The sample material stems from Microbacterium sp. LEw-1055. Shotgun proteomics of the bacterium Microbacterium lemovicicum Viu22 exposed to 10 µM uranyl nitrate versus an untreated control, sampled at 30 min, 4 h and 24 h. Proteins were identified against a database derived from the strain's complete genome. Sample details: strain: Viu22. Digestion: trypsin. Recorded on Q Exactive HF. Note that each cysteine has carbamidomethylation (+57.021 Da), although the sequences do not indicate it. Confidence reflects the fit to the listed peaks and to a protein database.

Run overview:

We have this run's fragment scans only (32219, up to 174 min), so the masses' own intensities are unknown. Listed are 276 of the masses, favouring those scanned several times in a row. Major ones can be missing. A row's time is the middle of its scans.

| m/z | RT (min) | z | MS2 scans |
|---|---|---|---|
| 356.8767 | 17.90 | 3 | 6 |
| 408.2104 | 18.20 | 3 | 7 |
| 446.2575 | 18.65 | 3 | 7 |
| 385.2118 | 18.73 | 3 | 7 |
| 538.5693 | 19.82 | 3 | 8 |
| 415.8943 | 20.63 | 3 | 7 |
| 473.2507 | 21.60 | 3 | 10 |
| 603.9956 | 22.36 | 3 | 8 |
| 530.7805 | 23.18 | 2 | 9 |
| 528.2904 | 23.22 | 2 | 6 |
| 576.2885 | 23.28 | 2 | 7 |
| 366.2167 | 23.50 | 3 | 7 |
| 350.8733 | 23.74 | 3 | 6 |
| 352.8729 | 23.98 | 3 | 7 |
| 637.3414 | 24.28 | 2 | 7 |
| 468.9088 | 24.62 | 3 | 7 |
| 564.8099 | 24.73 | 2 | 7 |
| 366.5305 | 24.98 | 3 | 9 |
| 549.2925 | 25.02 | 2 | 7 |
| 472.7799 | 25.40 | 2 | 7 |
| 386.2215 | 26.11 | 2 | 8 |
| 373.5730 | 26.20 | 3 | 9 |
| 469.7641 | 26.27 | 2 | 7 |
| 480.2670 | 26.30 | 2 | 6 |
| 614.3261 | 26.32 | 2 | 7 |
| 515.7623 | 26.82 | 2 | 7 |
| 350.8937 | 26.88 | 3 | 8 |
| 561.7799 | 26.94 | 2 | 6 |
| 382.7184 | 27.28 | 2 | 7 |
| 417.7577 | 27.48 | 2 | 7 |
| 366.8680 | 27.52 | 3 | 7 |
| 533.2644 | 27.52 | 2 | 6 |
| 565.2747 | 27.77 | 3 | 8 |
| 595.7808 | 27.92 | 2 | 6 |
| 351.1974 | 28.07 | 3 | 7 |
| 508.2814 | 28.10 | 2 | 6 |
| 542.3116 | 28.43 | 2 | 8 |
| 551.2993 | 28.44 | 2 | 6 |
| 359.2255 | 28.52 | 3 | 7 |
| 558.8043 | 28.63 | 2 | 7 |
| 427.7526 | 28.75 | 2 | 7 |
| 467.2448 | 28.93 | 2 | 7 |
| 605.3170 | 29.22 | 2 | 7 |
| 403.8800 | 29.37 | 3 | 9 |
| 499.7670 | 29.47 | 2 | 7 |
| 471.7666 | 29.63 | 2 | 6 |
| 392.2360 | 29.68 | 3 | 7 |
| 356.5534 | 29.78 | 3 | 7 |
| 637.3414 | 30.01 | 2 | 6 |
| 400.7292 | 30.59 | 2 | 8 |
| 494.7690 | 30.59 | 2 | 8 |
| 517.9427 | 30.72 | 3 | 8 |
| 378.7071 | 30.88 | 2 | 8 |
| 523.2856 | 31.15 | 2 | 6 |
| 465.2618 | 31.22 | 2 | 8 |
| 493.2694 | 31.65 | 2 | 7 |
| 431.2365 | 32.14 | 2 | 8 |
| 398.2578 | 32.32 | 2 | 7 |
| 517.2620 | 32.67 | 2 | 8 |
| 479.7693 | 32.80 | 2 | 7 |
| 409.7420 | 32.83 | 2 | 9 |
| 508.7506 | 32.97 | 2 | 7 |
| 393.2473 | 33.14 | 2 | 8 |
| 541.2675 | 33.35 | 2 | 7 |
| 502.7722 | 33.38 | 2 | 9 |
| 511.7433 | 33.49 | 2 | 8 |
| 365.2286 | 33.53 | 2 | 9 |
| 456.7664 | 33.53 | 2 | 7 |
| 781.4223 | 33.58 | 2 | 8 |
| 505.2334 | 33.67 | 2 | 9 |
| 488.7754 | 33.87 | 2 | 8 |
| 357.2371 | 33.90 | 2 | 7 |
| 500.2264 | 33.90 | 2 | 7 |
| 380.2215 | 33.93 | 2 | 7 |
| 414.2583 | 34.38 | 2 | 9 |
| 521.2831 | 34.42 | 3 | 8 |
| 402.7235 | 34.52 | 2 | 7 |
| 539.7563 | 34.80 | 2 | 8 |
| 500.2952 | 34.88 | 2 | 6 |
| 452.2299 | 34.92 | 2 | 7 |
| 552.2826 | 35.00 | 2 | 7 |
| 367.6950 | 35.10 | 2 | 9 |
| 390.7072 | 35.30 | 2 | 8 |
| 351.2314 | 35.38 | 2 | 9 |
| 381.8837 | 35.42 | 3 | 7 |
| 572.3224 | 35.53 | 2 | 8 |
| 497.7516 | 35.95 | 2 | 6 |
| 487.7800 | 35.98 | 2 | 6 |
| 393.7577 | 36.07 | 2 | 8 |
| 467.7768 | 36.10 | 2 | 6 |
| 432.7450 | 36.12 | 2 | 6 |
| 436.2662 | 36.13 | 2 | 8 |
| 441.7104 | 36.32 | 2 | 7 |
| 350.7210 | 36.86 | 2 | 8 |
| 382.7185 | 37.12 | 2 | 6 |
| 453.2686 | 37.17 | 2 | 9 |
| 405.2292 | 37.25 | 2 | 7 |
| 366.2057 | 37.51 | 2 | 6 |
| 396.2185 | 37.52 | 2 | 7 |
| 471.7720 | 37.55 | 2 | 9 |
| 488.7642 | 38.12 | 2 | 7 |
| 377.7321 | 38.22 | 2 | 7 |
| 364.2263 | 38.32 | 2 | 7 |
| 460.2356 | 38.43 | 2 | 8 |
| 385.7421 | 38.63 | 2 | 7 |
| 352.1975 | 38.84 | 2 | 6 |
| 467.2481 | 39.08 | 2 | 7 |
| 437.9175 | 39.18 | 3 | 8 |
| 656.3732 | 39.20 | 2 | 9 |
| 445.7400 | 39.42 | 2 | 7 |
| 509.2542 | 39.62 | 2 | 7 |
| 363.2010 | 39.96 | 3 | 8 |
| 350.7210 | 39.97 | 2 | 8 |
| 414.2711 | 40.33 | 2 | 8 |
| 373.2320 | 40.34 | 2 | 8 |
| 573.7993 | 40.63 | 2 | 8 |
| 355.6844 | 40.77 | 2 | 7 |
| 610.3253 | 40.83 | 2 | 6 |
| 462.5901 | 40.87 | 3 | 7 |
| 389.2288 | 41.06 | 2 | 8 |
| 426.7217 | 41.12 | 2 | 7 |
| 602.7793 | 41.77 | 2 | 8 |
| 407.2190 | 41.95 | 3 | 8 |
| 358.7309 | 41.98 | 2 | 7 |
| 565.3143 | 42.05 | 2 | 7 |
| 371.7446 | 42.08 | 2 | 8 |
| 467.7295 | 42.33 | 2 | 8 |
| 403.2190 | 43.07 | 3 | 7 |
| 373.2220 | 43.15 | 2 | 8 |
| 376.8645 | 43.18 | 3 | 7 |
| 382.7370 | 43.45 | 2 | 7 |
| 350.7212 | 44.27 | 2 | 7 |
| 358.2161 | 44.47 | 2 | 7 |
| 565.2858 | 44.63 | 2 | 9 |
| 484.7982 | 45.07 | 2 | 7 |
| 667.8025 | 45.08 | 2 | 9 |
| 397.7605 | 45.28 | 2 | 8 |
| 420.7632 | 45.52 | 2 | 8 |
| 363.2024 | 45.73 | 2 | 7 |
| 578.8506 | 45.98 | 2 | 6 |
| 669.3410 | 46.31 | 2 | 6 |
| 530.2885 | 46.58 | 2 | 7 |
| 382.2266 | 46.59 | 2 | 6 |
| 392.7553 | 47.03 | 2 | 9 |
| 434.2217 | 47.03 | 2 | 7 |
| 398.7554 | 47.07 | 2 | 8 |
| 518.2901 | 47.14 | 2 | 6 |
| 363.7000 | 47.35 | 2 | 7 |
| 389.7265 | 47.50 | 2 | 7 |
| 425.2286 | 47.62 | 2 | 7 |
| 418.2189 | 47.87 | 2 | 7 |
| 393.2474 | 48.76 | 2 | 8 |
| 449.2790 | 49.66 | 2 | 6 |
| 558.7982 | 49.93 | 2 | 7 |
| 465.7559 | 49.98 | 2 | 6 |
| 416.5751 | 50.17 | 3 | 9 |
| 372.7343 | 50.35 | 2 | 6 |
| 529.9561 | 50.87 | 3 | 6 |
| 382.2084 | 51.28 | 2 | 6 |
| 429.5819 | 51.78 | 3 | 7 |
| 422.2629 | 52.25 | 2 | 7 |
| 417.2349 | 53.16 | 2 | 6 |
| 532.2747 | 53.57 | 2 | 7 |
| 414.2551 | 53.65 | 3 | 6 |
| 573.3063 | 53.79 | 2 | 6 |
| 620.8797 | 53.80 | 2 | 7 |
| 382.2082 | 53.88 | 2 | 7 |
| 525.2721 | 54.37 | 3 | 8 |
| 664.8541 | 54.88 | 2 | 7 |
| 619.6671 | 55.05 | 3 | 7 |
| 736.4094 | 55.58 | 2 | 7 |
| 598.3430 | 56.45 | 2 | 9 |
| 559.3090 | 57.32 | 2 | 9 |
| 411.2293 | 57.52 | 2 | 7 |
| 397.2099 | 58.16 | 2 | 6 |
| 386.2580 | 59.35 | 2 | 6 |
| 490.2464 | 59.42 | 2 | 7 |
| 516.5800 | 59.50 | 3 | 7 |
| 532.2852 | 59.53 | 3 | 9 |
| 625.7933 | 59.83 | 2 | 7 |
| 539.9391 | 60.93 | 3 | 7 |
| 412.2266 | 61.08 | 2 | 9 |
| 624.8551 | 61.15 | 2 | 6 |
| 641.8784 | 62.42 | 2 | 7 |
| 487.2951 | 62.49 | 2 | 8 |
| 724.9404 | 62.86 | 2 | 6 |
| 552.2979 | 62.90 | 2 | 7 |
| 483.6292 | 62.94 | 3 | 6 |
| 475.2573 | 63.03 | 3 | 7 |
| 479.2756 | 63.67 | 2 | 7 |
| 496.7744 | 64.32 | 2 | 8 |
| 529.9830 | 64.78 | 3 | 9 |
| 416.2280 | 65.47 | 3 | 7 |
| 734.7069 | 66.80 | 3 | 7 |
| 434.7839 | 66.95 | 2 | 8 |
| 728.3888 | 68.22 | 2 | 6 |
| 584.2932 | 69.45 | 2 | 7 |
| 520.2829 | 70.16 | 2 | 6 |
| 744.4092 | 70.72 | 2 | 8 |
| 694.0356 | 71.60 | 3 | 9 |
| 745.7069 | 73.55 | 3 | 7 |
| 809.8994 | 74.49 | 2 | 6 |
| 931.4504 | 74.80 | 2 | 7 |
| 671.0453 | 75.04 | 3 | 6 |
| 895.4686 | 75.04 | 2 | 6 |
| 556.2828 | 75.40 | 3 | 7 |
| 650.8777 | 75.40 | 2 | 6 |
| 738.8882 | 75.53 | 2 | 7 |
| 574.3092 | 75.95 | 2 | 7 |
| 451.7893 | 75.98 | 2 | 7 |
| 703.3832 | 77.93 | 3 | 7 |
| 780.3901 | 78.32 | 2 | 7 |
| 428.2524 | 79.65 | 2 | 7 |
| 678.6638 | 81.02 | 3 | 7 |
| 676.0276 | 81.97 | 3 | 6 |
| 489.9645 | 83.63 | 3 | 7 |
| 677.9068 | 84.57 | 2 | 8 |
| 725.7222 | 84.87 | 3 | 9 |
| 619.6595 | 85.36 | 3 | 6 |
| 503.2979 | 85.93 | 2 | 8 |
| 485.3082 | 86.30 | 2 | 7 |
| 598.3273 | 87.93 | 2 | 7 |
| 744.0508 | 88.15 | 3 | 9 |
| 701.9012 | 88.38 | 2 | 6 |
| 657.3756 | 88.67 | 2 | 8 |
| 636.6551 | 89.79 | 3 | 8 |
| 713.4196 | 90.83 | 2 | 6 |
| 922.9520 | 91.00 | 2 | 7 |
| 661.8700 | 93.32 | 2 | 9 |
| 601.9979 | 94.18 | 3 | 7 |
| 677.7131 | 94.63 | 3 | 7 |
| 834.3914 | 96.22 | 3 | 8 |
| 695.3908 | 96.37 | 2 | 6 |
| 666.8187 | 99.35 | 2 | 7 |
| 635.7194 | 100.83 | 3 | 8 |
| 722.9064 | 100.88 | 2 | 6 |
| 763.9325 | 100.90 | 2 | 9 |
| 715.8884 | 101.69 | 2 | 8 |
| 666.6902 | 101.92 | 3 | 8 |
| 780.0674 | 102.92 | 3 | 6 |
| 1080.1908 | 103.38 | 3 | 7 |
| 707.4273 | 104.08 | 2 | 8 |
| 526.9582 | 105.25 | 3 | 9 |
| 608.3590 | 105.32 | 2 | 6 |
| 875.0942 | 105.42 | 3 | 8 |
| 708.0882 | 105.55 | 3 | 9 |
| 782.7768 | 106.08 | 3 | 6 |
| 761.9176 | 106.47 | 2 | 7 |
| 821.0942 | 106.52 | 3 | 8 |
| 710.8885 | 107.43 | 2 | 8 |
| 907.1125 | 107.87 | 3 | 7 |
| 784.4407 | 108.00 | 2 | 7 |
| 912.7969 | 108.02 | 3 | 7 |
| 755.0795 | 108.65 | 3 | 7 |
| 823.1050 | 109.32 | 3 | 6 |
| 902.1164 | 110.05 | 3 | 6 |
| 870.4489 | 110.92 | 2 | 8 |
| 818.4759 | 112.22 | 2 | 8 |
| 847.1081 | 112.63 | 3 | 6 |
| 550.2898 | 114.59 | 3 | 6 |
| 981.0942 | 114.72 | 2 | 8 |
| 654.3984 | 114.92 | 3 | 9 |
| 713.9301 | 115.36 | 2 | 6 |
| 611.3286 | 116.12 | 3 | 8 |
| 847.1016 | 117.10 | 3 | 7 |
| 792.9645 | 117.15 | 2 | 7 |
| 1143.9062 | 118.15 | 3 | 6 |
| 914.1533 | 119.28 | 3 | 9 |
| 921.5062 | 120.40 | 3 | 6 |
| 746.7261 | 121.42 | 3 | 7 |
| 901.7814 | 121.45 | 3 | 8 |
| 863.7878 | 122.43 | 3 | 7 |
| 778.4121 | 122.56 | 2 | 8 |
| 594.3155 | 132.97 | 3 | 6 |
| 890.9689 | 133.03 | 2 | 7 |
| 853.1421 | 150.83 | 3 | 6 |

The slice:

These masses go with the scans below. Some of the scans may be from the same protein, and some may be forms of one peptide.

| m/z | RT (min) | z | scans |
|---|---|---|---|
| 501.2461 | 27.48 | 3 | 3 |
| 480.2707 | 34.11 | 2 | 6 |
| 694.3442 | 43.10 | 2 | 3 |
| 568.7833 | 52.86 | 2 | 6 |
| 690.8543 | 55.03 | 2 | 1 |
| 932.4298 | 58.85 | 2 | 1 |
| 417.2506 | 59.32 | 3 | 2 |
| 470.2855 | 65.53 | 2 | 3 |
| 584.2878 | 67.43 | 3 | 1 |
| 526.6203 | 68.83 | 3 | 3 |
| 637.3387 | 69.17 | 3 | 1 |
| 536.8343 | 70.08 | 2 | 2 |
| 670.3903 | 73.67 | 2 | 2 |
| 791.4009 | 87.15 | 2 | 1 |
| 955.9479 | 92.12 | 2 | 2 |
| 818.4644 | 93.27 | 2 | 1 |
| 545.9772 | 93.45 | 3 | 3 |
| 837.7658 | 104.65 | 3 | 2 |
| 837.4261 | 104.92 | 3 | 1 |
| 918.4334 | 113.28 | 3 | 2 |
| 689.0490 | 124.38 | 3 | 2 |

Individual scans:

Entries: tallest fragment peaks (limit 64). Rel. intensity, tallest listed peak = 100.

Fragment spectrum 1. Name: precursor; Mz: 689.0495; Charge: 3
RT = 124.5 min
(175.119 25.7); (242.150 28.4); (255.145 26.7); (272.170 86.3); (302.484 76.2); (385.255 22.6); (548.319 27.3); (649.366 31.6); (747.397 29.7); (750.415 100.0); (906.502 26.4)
Peptide call: QLALYSALIDAGVTTYIPR (prob. 99%)
Peak annotations:
m/z 175.119: y1+ +R
m/z 272.170: y2+ +P
m/z 385.255: y3+ +I
m/z 548.319: y4+ +Y
m/z 649.366: y5+ +T
m/z 750.415: y6+ +T
m/z 906.502: y8+ +GV
m/z 242.150: b2+ +QL
m/z 747.397: b7+
m/z 255.145: y2-NH3+

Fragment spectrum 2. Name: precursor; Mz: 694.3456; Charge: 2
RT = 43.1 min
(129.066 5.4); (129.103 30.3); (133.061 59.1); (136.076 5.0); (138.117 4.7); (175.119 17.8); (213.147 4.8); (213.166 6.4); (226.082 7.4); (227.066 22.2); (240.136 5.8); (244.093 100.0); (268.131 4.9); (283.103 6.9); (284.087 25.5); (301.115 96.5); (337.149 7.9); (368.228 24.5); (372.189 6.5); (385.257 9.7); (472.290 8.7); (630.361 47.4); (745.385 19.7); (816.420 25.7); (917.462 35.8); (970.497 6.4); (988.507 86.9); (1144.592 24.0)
Peptide call: DQGVATADSASPLR (prob. 99%)
Peak annotations:
m/z 175.119: y1+ +R
m/z 385.257: y3+ +PL
m/z 472.290: y4+ +S
m/z 630.361: y6+ +SA
m/z 745.385: y7+ +D
m/z 816.420: y8+ +A
m/z 917.462: y9+ +T
m/z 988.507: y10+ +A
m/z 1144.592: y12+ +GV
m/z 244.093: b2+ +DQ
m/z 301.115: b3+ +G
m/z 368.228: y3-NH3+
m/z 970.497: y10-H2O+
m/z 226.082: b2-H2O+
m/z 227.066: b2-NH3+
m/z 283.103: b3-H2O+
m/z 284.087: b3-NH3+

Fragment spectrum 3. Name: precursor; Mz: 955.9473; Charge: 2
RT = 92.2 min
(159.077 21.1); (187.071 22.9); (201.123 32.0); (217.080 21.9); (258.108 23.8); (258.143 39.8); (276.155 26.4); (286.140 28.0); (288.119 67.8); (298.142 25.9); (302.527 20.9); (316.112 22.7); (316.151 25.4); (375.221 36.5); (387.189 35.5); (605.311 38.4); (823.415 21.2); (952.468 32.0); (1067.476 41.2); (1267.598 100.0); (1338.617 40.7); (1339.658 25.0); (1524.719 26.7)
Peptide call: ADVTDAASLDEAFTEVEK (prob. 99%)
Peak annotations:
m/z 276.155: y2+ +EK
m/z 375.221: y3+ +V
m/z 605.311: y5+ +TE
m/z 823.415: y7+ +AF
m/z 952.468: y8+ +E
m/z 1067.476: y9+ +D
m/z 1267.598: y11+ +SL
m/z 1338.617: y12+ +A
m/z 1524.719: y14+ +DA
m/z 187.071: b2+ +AD
m/z 286.140: b3+ +V
m/z 387.189: b4+ +T
m/z 159.077: a2+
m/z 258.143: a3+
m/z 201.123: internal VT
m/z 217.080: internal TD
m/z 258.108: internal DAA
m/z 288.119: internal TDA
m/z 316.112: internal DEA
m/z 316.151: internal DVT

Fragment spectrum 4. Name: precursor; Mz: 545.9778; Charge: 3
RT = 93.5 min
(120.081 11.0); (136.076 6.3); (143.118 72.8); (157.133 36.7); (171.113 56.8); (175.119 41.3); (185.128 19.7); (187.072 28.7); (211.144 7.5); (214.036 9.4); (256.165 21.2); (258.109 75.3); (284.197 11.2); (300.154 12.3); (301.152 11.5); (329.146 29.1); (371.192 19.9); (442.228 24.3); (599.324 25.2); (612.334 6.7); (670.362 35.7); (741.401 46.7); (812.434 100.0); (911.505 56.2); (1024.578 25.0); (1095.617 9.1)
Peptide call: VAIADAALVAAASLSHR (prob. 99%)
Peak annotations:
m/z 175.119: y1+ +R
m/z 599.324: y5+
m/z 670.362: y6+ +A
m/z 741.401: y7+ +A
m/z 812.434: y8+ +A
m/z 911.505: y9+ +V
m/z 1024.578: y10+ +L
m/z 1095.617: y11+ +A
m/z 171.113: b2+ +VA
m/z 284.197: b3+ +I
m/z 612.334: b7+
m/z 143.118: a2+
m/z 157.133: internal AI-CO
m/z 185.128: internal AI
m/z 187.072: internal AD
m/z 256.165: internal AIA
m/z 258.109: internal ADA
m/z 300.154: internal IAD
m/z 301.152: internal AAAS
m/z 329.146: internal ADAA
m/z 371.192: internal AIAD

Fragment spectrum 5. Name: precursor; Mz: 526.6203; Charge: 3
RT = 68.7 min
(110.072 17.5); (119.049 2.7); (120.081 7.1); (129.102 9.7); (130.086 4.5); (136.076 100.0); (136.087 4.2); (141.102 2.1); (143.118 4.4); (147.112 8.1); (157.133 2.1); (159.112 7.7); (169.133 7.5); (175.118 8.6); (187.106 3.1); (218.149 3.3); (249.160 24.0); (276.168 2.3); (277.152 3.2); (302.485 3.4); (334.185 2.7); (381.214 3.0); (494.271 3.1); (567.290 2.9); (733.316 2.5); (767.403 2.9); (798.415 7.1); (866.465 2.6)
Peptide call: YLVAPVHFAAQYAK (prob. 90%)
Peak annotations:
m/z 147.112: y1+ +K
m/z 218.149: y2+ +A
m/z 381.214: y3+ +Y
m/z 798.415: y7+
m/z 277.152: b2+ +YL
m/z 129.102: y1-H2O+
m/z 130.086: y1-NH3+
m/z 249.160: a2+
m/z 334.185: internal PVH
m/z 110.072: immonium H
m/z 120.081: immonium F
m/z 136.076: immonium Y

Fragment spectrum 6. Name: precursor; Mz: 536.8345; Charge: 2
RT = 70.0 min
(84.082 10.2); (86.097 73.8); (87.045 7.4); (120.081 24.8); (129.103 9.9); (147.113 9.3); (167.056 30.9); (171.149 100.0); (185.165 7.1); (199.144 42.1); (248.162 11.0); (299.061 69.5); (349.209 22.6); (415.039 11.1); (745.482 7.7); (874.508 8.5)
Peptide call: VVELGLITTK (prob. 99%)
Peak annotations:
m/z 147.113: y1+ +K
m/z 248.162: y2+ +T
m/z 349.209: y3+ +T
m/z 745.482: y7+
m/z 199.144: b2+ +VV
m/z 129.103: y1-H2O+
m/z 171.149: a2+
m/z 84.082: immonium K-NH3
m/z 86.097: immonium L/I

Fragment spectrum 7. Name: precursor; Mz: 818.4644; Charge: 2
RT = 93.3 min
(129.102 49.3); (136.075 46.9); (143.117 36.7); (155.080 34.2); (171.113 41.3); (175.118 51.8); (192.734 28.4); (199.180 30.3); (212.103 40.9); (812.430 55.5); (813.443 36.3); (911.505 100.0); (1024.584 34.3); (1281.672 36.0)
Same neutral mass as scan 4, at another charge and at about the same time. Recurring here: that scan's b2+, y1+, y8+, y9+ and y10+.
Peptide call: VAIADAALVAAASLSHR (prob. 90%)
Peak annotations:
m/z 175.118: y1+ +R
m/z 812.430: y8+
m/z 911.505: y9+ +V
m/z 1024.584: y10+ +L
m/z 1281.672: y13+ +DAA
m/z 171.113: b2+ +VA
m/z 143.117: a2+

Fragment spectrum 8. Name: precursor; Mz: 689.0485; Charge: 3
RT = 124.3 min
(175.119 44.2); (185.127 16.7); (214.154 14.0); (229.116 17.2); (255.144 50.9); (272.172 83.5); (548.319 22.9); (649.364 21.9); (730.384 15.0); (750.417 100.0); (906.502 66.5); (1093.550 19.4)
The same precursor as scan 1 and at about the same time. Shared peaks include scan 1's y1+, y2+, y4+, y5+, y6+ and y8+.
Peptide call: QLALYSALIDAGVTTYIPR (prob. 90%)
Peak annotations:
m/z 175.119: y1+ +R
m/z 272.172: y2+ +P
m/z 548.319: y4+ +YI
m/z 649.364: y5+ +T
m/z 750.417: y6+ +T
m/z 906.502: y8+ +GV
m/z 255.144: y2-NH3+
m/z 730.384: b7-NH3+
m/z 214.154: a2+
m/z 185.127: internal LA
m/z 229.116: internal ID

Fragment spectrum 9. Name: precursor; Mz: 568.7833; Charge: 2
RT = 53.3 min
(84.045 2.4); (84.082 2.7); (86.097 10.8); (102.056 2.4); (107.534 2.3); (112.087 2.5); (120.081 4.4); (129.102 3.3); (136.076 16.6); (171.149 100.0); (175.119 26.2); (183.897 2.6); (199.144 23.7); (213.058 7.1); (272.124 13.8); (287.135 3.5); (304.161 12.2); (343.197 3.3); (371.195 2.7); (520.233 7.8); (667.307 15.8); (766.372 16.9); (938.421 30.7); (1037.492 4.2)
Peptide call: VVGDVFSEER (prob. 99%)
Peak annotations:
m/z 175.119: y1+ +R
m/z 304.161: y2+ +E
m/z 520.233: y4+ +SE
m/z 667.307: y5+ +F
m/z 766.372: y6+ +V
m/z 938.421: y8+ +GD
m/z 1037.492: y9+ +V
m/z 199.144: b2+ +VV
m/z 371.195: b4+ +GD
m/z 287.135: y2-NH3+
m/z 171.149: a2+
m/z 343.197: a4+
m/z 272.124: internal VGD
m/z 84.045: immonium E-H2O
m/z 102.056: immonium E
m/z 112.087: immonium R-NH3
m/z 120.081: immonium F

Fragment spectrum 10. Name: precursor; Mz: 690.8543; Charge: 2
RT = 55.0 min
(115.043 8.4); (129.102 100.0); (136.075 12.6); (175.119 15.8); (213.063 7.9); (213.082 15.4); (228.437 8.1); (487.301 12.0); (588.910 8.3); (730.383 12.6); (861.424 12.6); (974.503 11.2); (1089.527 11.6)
Peptide call: KYDLMQDVNVR (prob. 99%)
Peak annotations:
m/z 175.119: y1+ +R
m/z 487.301: y4+ +VNV
m/z 730.383: y6+ +QD
m/z 861.424: y7+ +M
m/z 974.503: y8+ +L
m/z 1089.527: y9+ +D
m/z 136.075: immonium Y

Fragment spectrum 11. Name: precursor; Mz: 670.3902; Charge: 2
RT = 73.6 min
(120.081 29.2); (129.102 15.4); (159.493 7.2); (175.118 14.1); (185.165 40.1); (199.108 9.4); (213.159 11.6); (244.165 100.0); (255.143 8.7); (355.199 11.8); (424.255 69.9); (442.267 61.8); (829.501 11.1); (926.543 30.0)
Peptide call: IVSNPPFVITPR (prob. 90%)
Peak annotations:
m/z 175.118: y1+ +R
m/z 829.501: y7+
m/z 926.543: y8+ +P
m/z 213.159: b2+ +IV
m/z 255.143: y2-NH3+
m/z 185.165: a2+
m/z 120.081: immonium F

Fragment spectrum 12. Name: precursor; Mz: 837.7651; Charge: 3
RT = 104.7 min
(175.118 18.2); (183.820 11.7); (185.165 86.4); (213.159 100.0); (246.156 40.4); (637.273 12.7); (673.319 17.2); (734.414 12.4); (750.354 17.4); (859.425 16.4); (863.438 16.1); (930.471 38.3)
Peptide call: LPNAPIQIEVDDDGGILLSCGSAR isolated at M+1 (prob. 90%)
Peak annotations:
m/z 175.118: y1+ +R
m/z 246.156: y2+ +A
m/z 637.273: y6+
m/z 750.354: y7+ +L
m/z 863.438: y8+ +L
m/z 734.414: b7+

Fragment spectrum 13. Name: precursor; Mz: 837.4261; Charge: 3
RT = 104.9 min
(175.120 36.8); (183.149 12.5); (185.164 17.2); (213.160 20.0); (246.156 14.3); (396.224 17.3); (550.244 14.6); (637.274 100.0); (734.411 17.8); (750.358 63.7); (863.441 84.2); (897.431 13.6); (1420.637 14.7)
Peptide call: LPNAPIQIEVDDDGGILLSCGSAR (prob. 90%)
Peak annotations:
m/z 175.120: y1+ +R
m/z 246.156: y2+ +A
m/z 550.244: y5+ +CGS
m/z 637.274: y6+ +S
m/z 750.358: y7+ +L
m/z 863.441: y8+ +L
m/z 396.224: b4+
m/z 734.411: b7+ +PIQ
m/z 183.149: a2+

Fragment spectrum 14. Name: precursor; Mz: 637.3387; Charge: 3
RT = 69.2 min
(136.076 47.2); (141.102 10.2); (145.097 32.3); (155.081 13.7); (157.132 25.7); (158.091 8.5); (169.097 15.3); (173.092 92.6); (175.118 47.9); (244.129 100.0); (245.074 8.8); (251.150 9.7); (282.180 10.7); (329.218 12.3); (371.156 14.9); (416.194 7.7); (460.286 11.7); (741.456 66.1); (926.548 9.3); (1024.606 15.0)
Peptide call: TAAIPGTDEQGQPAILATR (prob. 90%)
Peak annotations:
m/z 175.118: y1+ +R
m/z 460.286: y4+ +LAT
m/z 741.456: y7+ +PAI
m/z 173.092: b2+ +TA
m/z 244.129: b3+ +A
m/z 158.091: y1-NH3+
m/z 155.081: b2-H2O+
m/z 145.097: a2+
m/z 141.102: internal PA-CO
m/z 169.097: internal PA
m/z 245.074: internal DE
m/z 282.180: internal AIP
m/z 371.156: internal PGTD

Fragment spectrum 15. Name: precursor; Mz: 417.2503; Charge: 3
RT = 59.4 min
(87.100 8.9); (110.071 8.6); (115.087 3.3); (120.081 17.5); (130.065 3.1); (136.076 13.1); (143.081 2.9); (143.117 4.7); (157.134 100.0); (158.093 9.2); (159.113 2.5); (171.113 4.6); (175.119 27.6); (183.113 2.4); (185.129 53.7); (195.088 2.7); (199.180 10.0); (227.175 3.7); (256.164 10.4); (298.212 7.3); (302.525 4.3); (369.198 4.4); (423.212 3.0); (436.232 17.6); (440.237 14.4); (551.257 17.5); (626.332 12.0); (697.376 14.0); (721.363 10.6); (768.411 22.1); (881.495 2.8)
Peptide call: ALALIAASVAGHR (prob. 99%)
Peak annotations:
m/z 175.119: y1+ +R
m/z 369.198: y3+ +GH
m/z 440.237: y4+ +A
m/z 626.332: y6+ +SV
m/z 697.376: y7+ +A
m/z 768.411: y8+ +A
m/z 881.495: y9+ +I
m/z 185.129: b2+ +AL
m/z 256.164: b3+ +A
m/z 158.093: y1-NH3+
m/z 423.212: y4-NH3+
m/z 157.134: a2+
m/z 115.087: internal AA-CO
m/z 143.081: internal AA
m/z 143.117: internal VA-CO
m/z 171.113: internal VA
m/z 195.088: internal GH
m/z 199.180: internal LI-CO
m/z 227.175: internal LI
m/z 298.212: internal LAL
m/z 110.071: immonium H

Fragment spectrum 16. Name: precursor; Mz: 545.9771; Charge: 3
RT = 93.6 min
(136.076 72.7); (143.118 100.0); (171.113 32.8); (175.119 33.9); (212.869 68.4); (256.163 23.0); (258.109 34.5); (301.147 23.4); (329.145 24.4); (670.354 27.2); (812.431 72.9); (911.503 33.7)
The same precursor as scan 4 and at about the same time. Recurring here: that scan's b2+, y1+, y6+, y8+ and y9+.
Peptide call: VAIADAALVAAASLSHR (prob. 90%)
Peak annotations:
m/z 175.119: y1+ +R
m/z 670.354: y6+
m/z 812.431: y8+ +AA
m/z 911.503: y9+ +V
m/z 171.113: b2+ +VA
m/z 143.118: a2+
m/z 256.163: internal AIA
m/z 258.109: internal ADA
m/z 301.147: internal AAAS
m/z 329.145: internal ADAA

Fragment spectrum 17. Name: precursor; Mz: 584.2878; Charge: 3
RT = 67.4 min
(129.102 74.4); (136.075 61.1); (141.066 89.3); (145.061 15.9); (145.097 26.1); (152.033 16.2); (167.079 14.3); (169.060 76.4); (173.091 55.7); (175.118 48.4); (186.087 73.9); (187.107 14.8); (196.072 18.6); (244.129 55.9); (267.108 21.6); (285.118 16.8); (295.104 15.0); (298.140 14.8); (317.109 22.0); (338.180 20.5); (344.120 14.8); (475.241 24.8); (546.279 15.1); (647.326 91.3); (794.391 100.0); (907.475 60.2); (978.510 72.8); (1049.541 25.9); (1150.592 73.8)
Peptide call: ANGSGDVTAALFTAHYR (prob. 99%)
Peak annotations:
m/z 175.118: y1+ +R
m/z 338.180: y2+ +Y
m/z 475.241: y3+ +H
m/z 546.279: y4+ +A
m/z 647.326: y5+ +T
m/z 794.391: y6+ +F
m/z 907.475: y7+ +L
m/z 978.510: y8+ +A
m/z 1049.541: y9+ +A
m/z 1150.592: y10+ +T
m/z 186.087: b2+ +AN
m/z 169.060: b2-NH3+
m/z 145.061: internal GS
m/z 145.097: internal TA-CO
m/z 173.091: internal TA
m/z 244.129: internal TAA
m/z 317.109: internal GSGD
m/z 136.075: immonium Y

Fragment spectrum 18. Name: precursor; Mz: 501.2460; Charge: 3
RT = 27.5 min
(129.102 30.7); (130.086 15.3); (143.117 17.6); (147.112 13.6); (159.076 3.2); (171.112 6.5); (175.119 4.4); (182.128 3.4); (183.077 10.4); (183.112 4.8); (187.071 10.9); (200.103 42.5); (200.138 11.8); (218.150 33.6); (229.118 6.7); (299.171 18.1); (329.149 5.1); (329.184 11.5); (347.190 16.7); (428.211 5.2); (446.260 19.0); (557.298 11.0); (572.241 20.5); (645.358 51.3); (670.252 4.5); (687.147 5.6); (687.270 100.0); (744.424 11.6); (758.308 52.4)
Peptide call: RGDGDADAVAQVEAK (prob. 99%)
Peak annotations:
m/z 147.112: y1+ +K
m/z 218.150: y2+ +A
m/z 347.190: y3+ +E
m/z 446.260: y4+ +V
m/z 645.358: y6+ +AQ
m/z 744.424: y7+ +V
m/z 572.241: b6+
m/z 687.270: b7+ +D
m/z 758.308: b8+ +A
m/z 129.102: y1-H2O+
m/z 130.086: y1-NH3+
m/z 200.138: y2-H2O+
m/z 329.184: y3-H2O+
m/z 143.117: internal AV-CO
m/z 159.076: internal DA-CO
m/z 171.112: internal AV
m/z 187.071: internal DA
m/z 200.103: internal AQ
m/z 229.118: internal VE
m/z 299.171: internal VAQ
m/z 428.211: internal AQVE

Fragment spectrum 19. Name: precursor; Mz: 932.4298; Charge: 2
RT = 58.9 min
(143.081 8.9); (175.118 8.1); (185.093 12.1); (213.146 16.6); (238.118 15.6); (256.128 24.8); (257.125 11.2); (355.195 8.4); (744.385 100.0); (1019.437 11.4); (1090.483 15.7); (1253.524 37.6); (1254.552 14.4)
Peptide call: AANPSAVYACDPVMGNAR (prob. 90%)
Peak annotations:
m/z 175.118: y1+ +R
m/z 744.385: y7+
m/z 1019.437: y9+ +CD
m/z 1090.483: y10+ +A
m/z 1253.524: y11+ +Y
m/z 143.081: b2+ +AA
m/z 257.125: b3+ +N
m/z 185.093: internal PS
m/z 238.118: internal PSA-H2O
m/z 256.128: internal PSA
m/z 355.195: internal PSAV

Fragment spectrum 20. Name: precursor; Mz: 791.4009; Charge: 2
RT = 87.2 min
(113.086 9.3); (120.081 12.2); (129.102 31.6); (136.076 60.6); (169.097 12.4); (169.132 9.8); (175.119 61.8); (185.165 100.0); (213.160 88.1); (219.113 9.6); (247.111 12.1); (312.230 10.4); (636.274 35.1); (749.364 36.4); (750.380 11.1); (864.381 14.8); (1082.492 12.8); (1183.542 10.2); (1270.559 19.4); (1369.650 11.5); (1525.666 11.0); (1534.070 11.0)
Peptide call: LVVSTFADIGSGMER (prob. 99%)
Peak annotations:
m/z 175.119: y1+ +R
m/z 636.274: y6+
m/z 749.364: y7+ +I
m/z 864.381: y8+ +D
m/z 1082.492: y10+ +FA
m/z 1183.542: y11+ +T
m/z 1270.559: y12+ +S
m/z 1369.650: y13+ +V
m/z 213.160: b2+ +LV
m/z 312.230: b3+ +V
m/z 185.165: a2+
m/z 219.113: internal FA
m/z 120.081: immonium F

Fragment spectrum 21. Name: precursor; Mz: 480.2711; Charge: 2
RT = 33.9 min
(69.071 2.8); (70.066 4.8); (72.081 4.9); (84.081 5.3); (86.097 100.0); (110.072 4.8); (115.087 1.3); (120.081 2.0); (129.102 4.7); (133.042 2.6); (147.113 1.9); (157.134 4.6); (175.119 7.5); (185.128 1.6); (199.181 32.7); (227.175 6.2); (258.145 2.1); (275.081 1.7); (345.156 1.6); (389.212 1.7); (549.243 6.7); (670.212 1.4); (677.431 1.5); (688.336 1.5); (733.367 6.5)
Peptide call: IIALCNQK (prob. 99%)
Peak annotations:
m/z 147.113: y1+ +K
m/z 389.212: y3+ +NQ
m/z 549.243: y4+ +C
m/z 733.367: y6+ +AL
m/z 227.175: b2+ +II
m/z 129.102: y1-H2O+
m/z 258.145: y2-NH3+
m/z 199.181: a2+
m/z 157.134: internal IA-CO
m/z 185.128: internal IA
m/z 275.081: internal CN
m/z 345.156: internal ALC
m/z 84.081: immonium K-NH3
m/z 86.097: immonium L/I
m/z 133.042: immonium C(cam)

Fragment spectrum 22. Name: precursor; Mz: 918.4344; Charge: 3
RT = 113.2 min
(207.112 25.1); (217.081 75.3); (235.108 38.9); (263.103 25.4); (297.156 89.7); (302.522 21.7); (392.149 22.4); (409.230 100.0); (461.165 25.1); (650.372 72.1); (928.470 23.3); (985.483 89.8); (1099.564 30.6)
Peptide call: TDFDEFSFLPAQAADIGYDGALPHR (prob. 60%) / another sequence or form (prob. 40%)
Peak annotations:
m/z 409.230: y3+ +PHR
m/z 650.372: y6+ +GAL
m/z 928.470: y8+ +YD
m/z 985.483: y9+ +G
m/z 217.081: b2+ +TD
m/z 461.165: b4-H2O+
m/z 207.112: internal FS-CO
m/z 235.108: internal FS
m/z 263.103: internal DF
m/z 297.156: internal PAQ

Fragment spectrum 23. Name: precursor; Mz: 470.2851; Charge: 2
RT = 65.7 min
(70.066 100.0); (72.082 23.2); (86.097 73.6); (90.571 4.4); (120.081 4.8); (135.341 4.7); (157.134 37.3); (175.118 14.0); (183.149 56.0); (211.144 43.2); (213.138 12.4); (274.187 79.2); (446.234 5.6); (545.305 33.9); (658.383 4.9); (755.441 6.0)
Peptide call: ALPLVGDVR (prob. 70%) / ALPIVGDVR (prob. 25%)
These differ only by I and L, which have the same mass.
Peak annotations, assuming the first:
m/z 175.118: y1+ +R
m/z 274.187: y2+ +V
m/z 446.234: y4+ +GD
m/z 545.305: y5+ +V
m/z 658.383: y6+ +L
m/z 755.441: y7+ +P
m/z 157.134: a2+
m/z 183.149: internal LP-CO
m/z 211.144: internal LP
m/z 70.066: immonium P
m/z 72.082: immonium V
m/z 86.097: immonium L/I

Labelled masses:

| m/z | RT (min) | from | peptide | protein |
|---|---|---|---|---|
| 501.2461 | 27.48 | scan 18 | RGDGDADAVAQVEAK | - |
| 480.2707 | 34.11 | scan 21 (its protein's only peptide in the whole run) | IIALCNQK | Chromosome partitioning ATPase (A0A4Y3QHT2) (rests on one peptide) |
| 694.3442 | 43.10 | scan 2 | DQGVATADSASPLR | - |
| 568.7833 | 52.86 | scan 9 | VVGDVFSEER | - |
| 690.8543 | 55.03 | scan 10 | KYDLMQDVNVR | Short chain dehydrogenase (A0A4Y3QQA6) |
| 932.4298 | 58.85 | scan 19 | AANPSAVYACDPVMGNAR | - |
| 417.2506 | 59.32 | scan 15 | ALALIAASVAGHR | - |
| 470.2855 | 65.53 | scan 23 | ALPLVGDVR (I or L uncertain) | Short chain dehydrogenase (A0A4Y3QQA6) |
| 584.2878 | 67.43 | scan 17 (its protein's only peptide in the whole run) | ANGSGDVTAALFTAHYR | pyridoxal kinase (A0A147F5P6) (rests on one peptide) |
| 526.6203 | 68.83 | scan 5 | YLVAPVHFAAQYAK | - |
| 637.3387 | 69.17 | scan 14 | TAAIPGTDEQGQPAILATR | - |
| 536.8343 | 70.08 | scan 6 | VVELGLITTK | - |
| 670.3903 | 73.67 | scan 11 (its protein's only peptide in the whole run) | IVSNPPFVITPR | Methyltransferase (A0AAJ6AND3) (rests on one peptide) |
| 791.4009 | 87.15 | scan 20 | LVVSTFADIGSGMER | - |
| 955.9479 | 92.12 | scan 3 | ADVTDAASLDEAFTEVEK | - |
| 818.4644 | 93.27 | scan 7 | VAIADAALVAAASLSHR | - |
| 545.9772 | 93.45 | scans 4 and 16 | VAIADAALVAAASLSHR | - |
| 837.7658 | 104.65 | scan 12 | LPNAPIQIEVDDDGGILLSCGSAR isolated at M+1 | - |
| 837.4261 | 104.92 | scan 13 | LPNAPIQIEVDDDGGILLSCGSAR | - |
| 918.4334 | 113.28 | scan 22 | TDFDEFSFLPAQAADIGYDGALPHR (uncertain) | - |
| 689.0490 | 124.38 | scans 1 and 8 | QLALYSALIDAGVTTYIPR | - |

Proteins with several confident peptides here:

- Scans 10 and 23: 2 peptides of Short chain dehydrogenase (MTE01_30440, A0A4Y3QQA6, Microbacterium testaceum). These scans cover residues 70-78 and 119-129 of its 283 residues.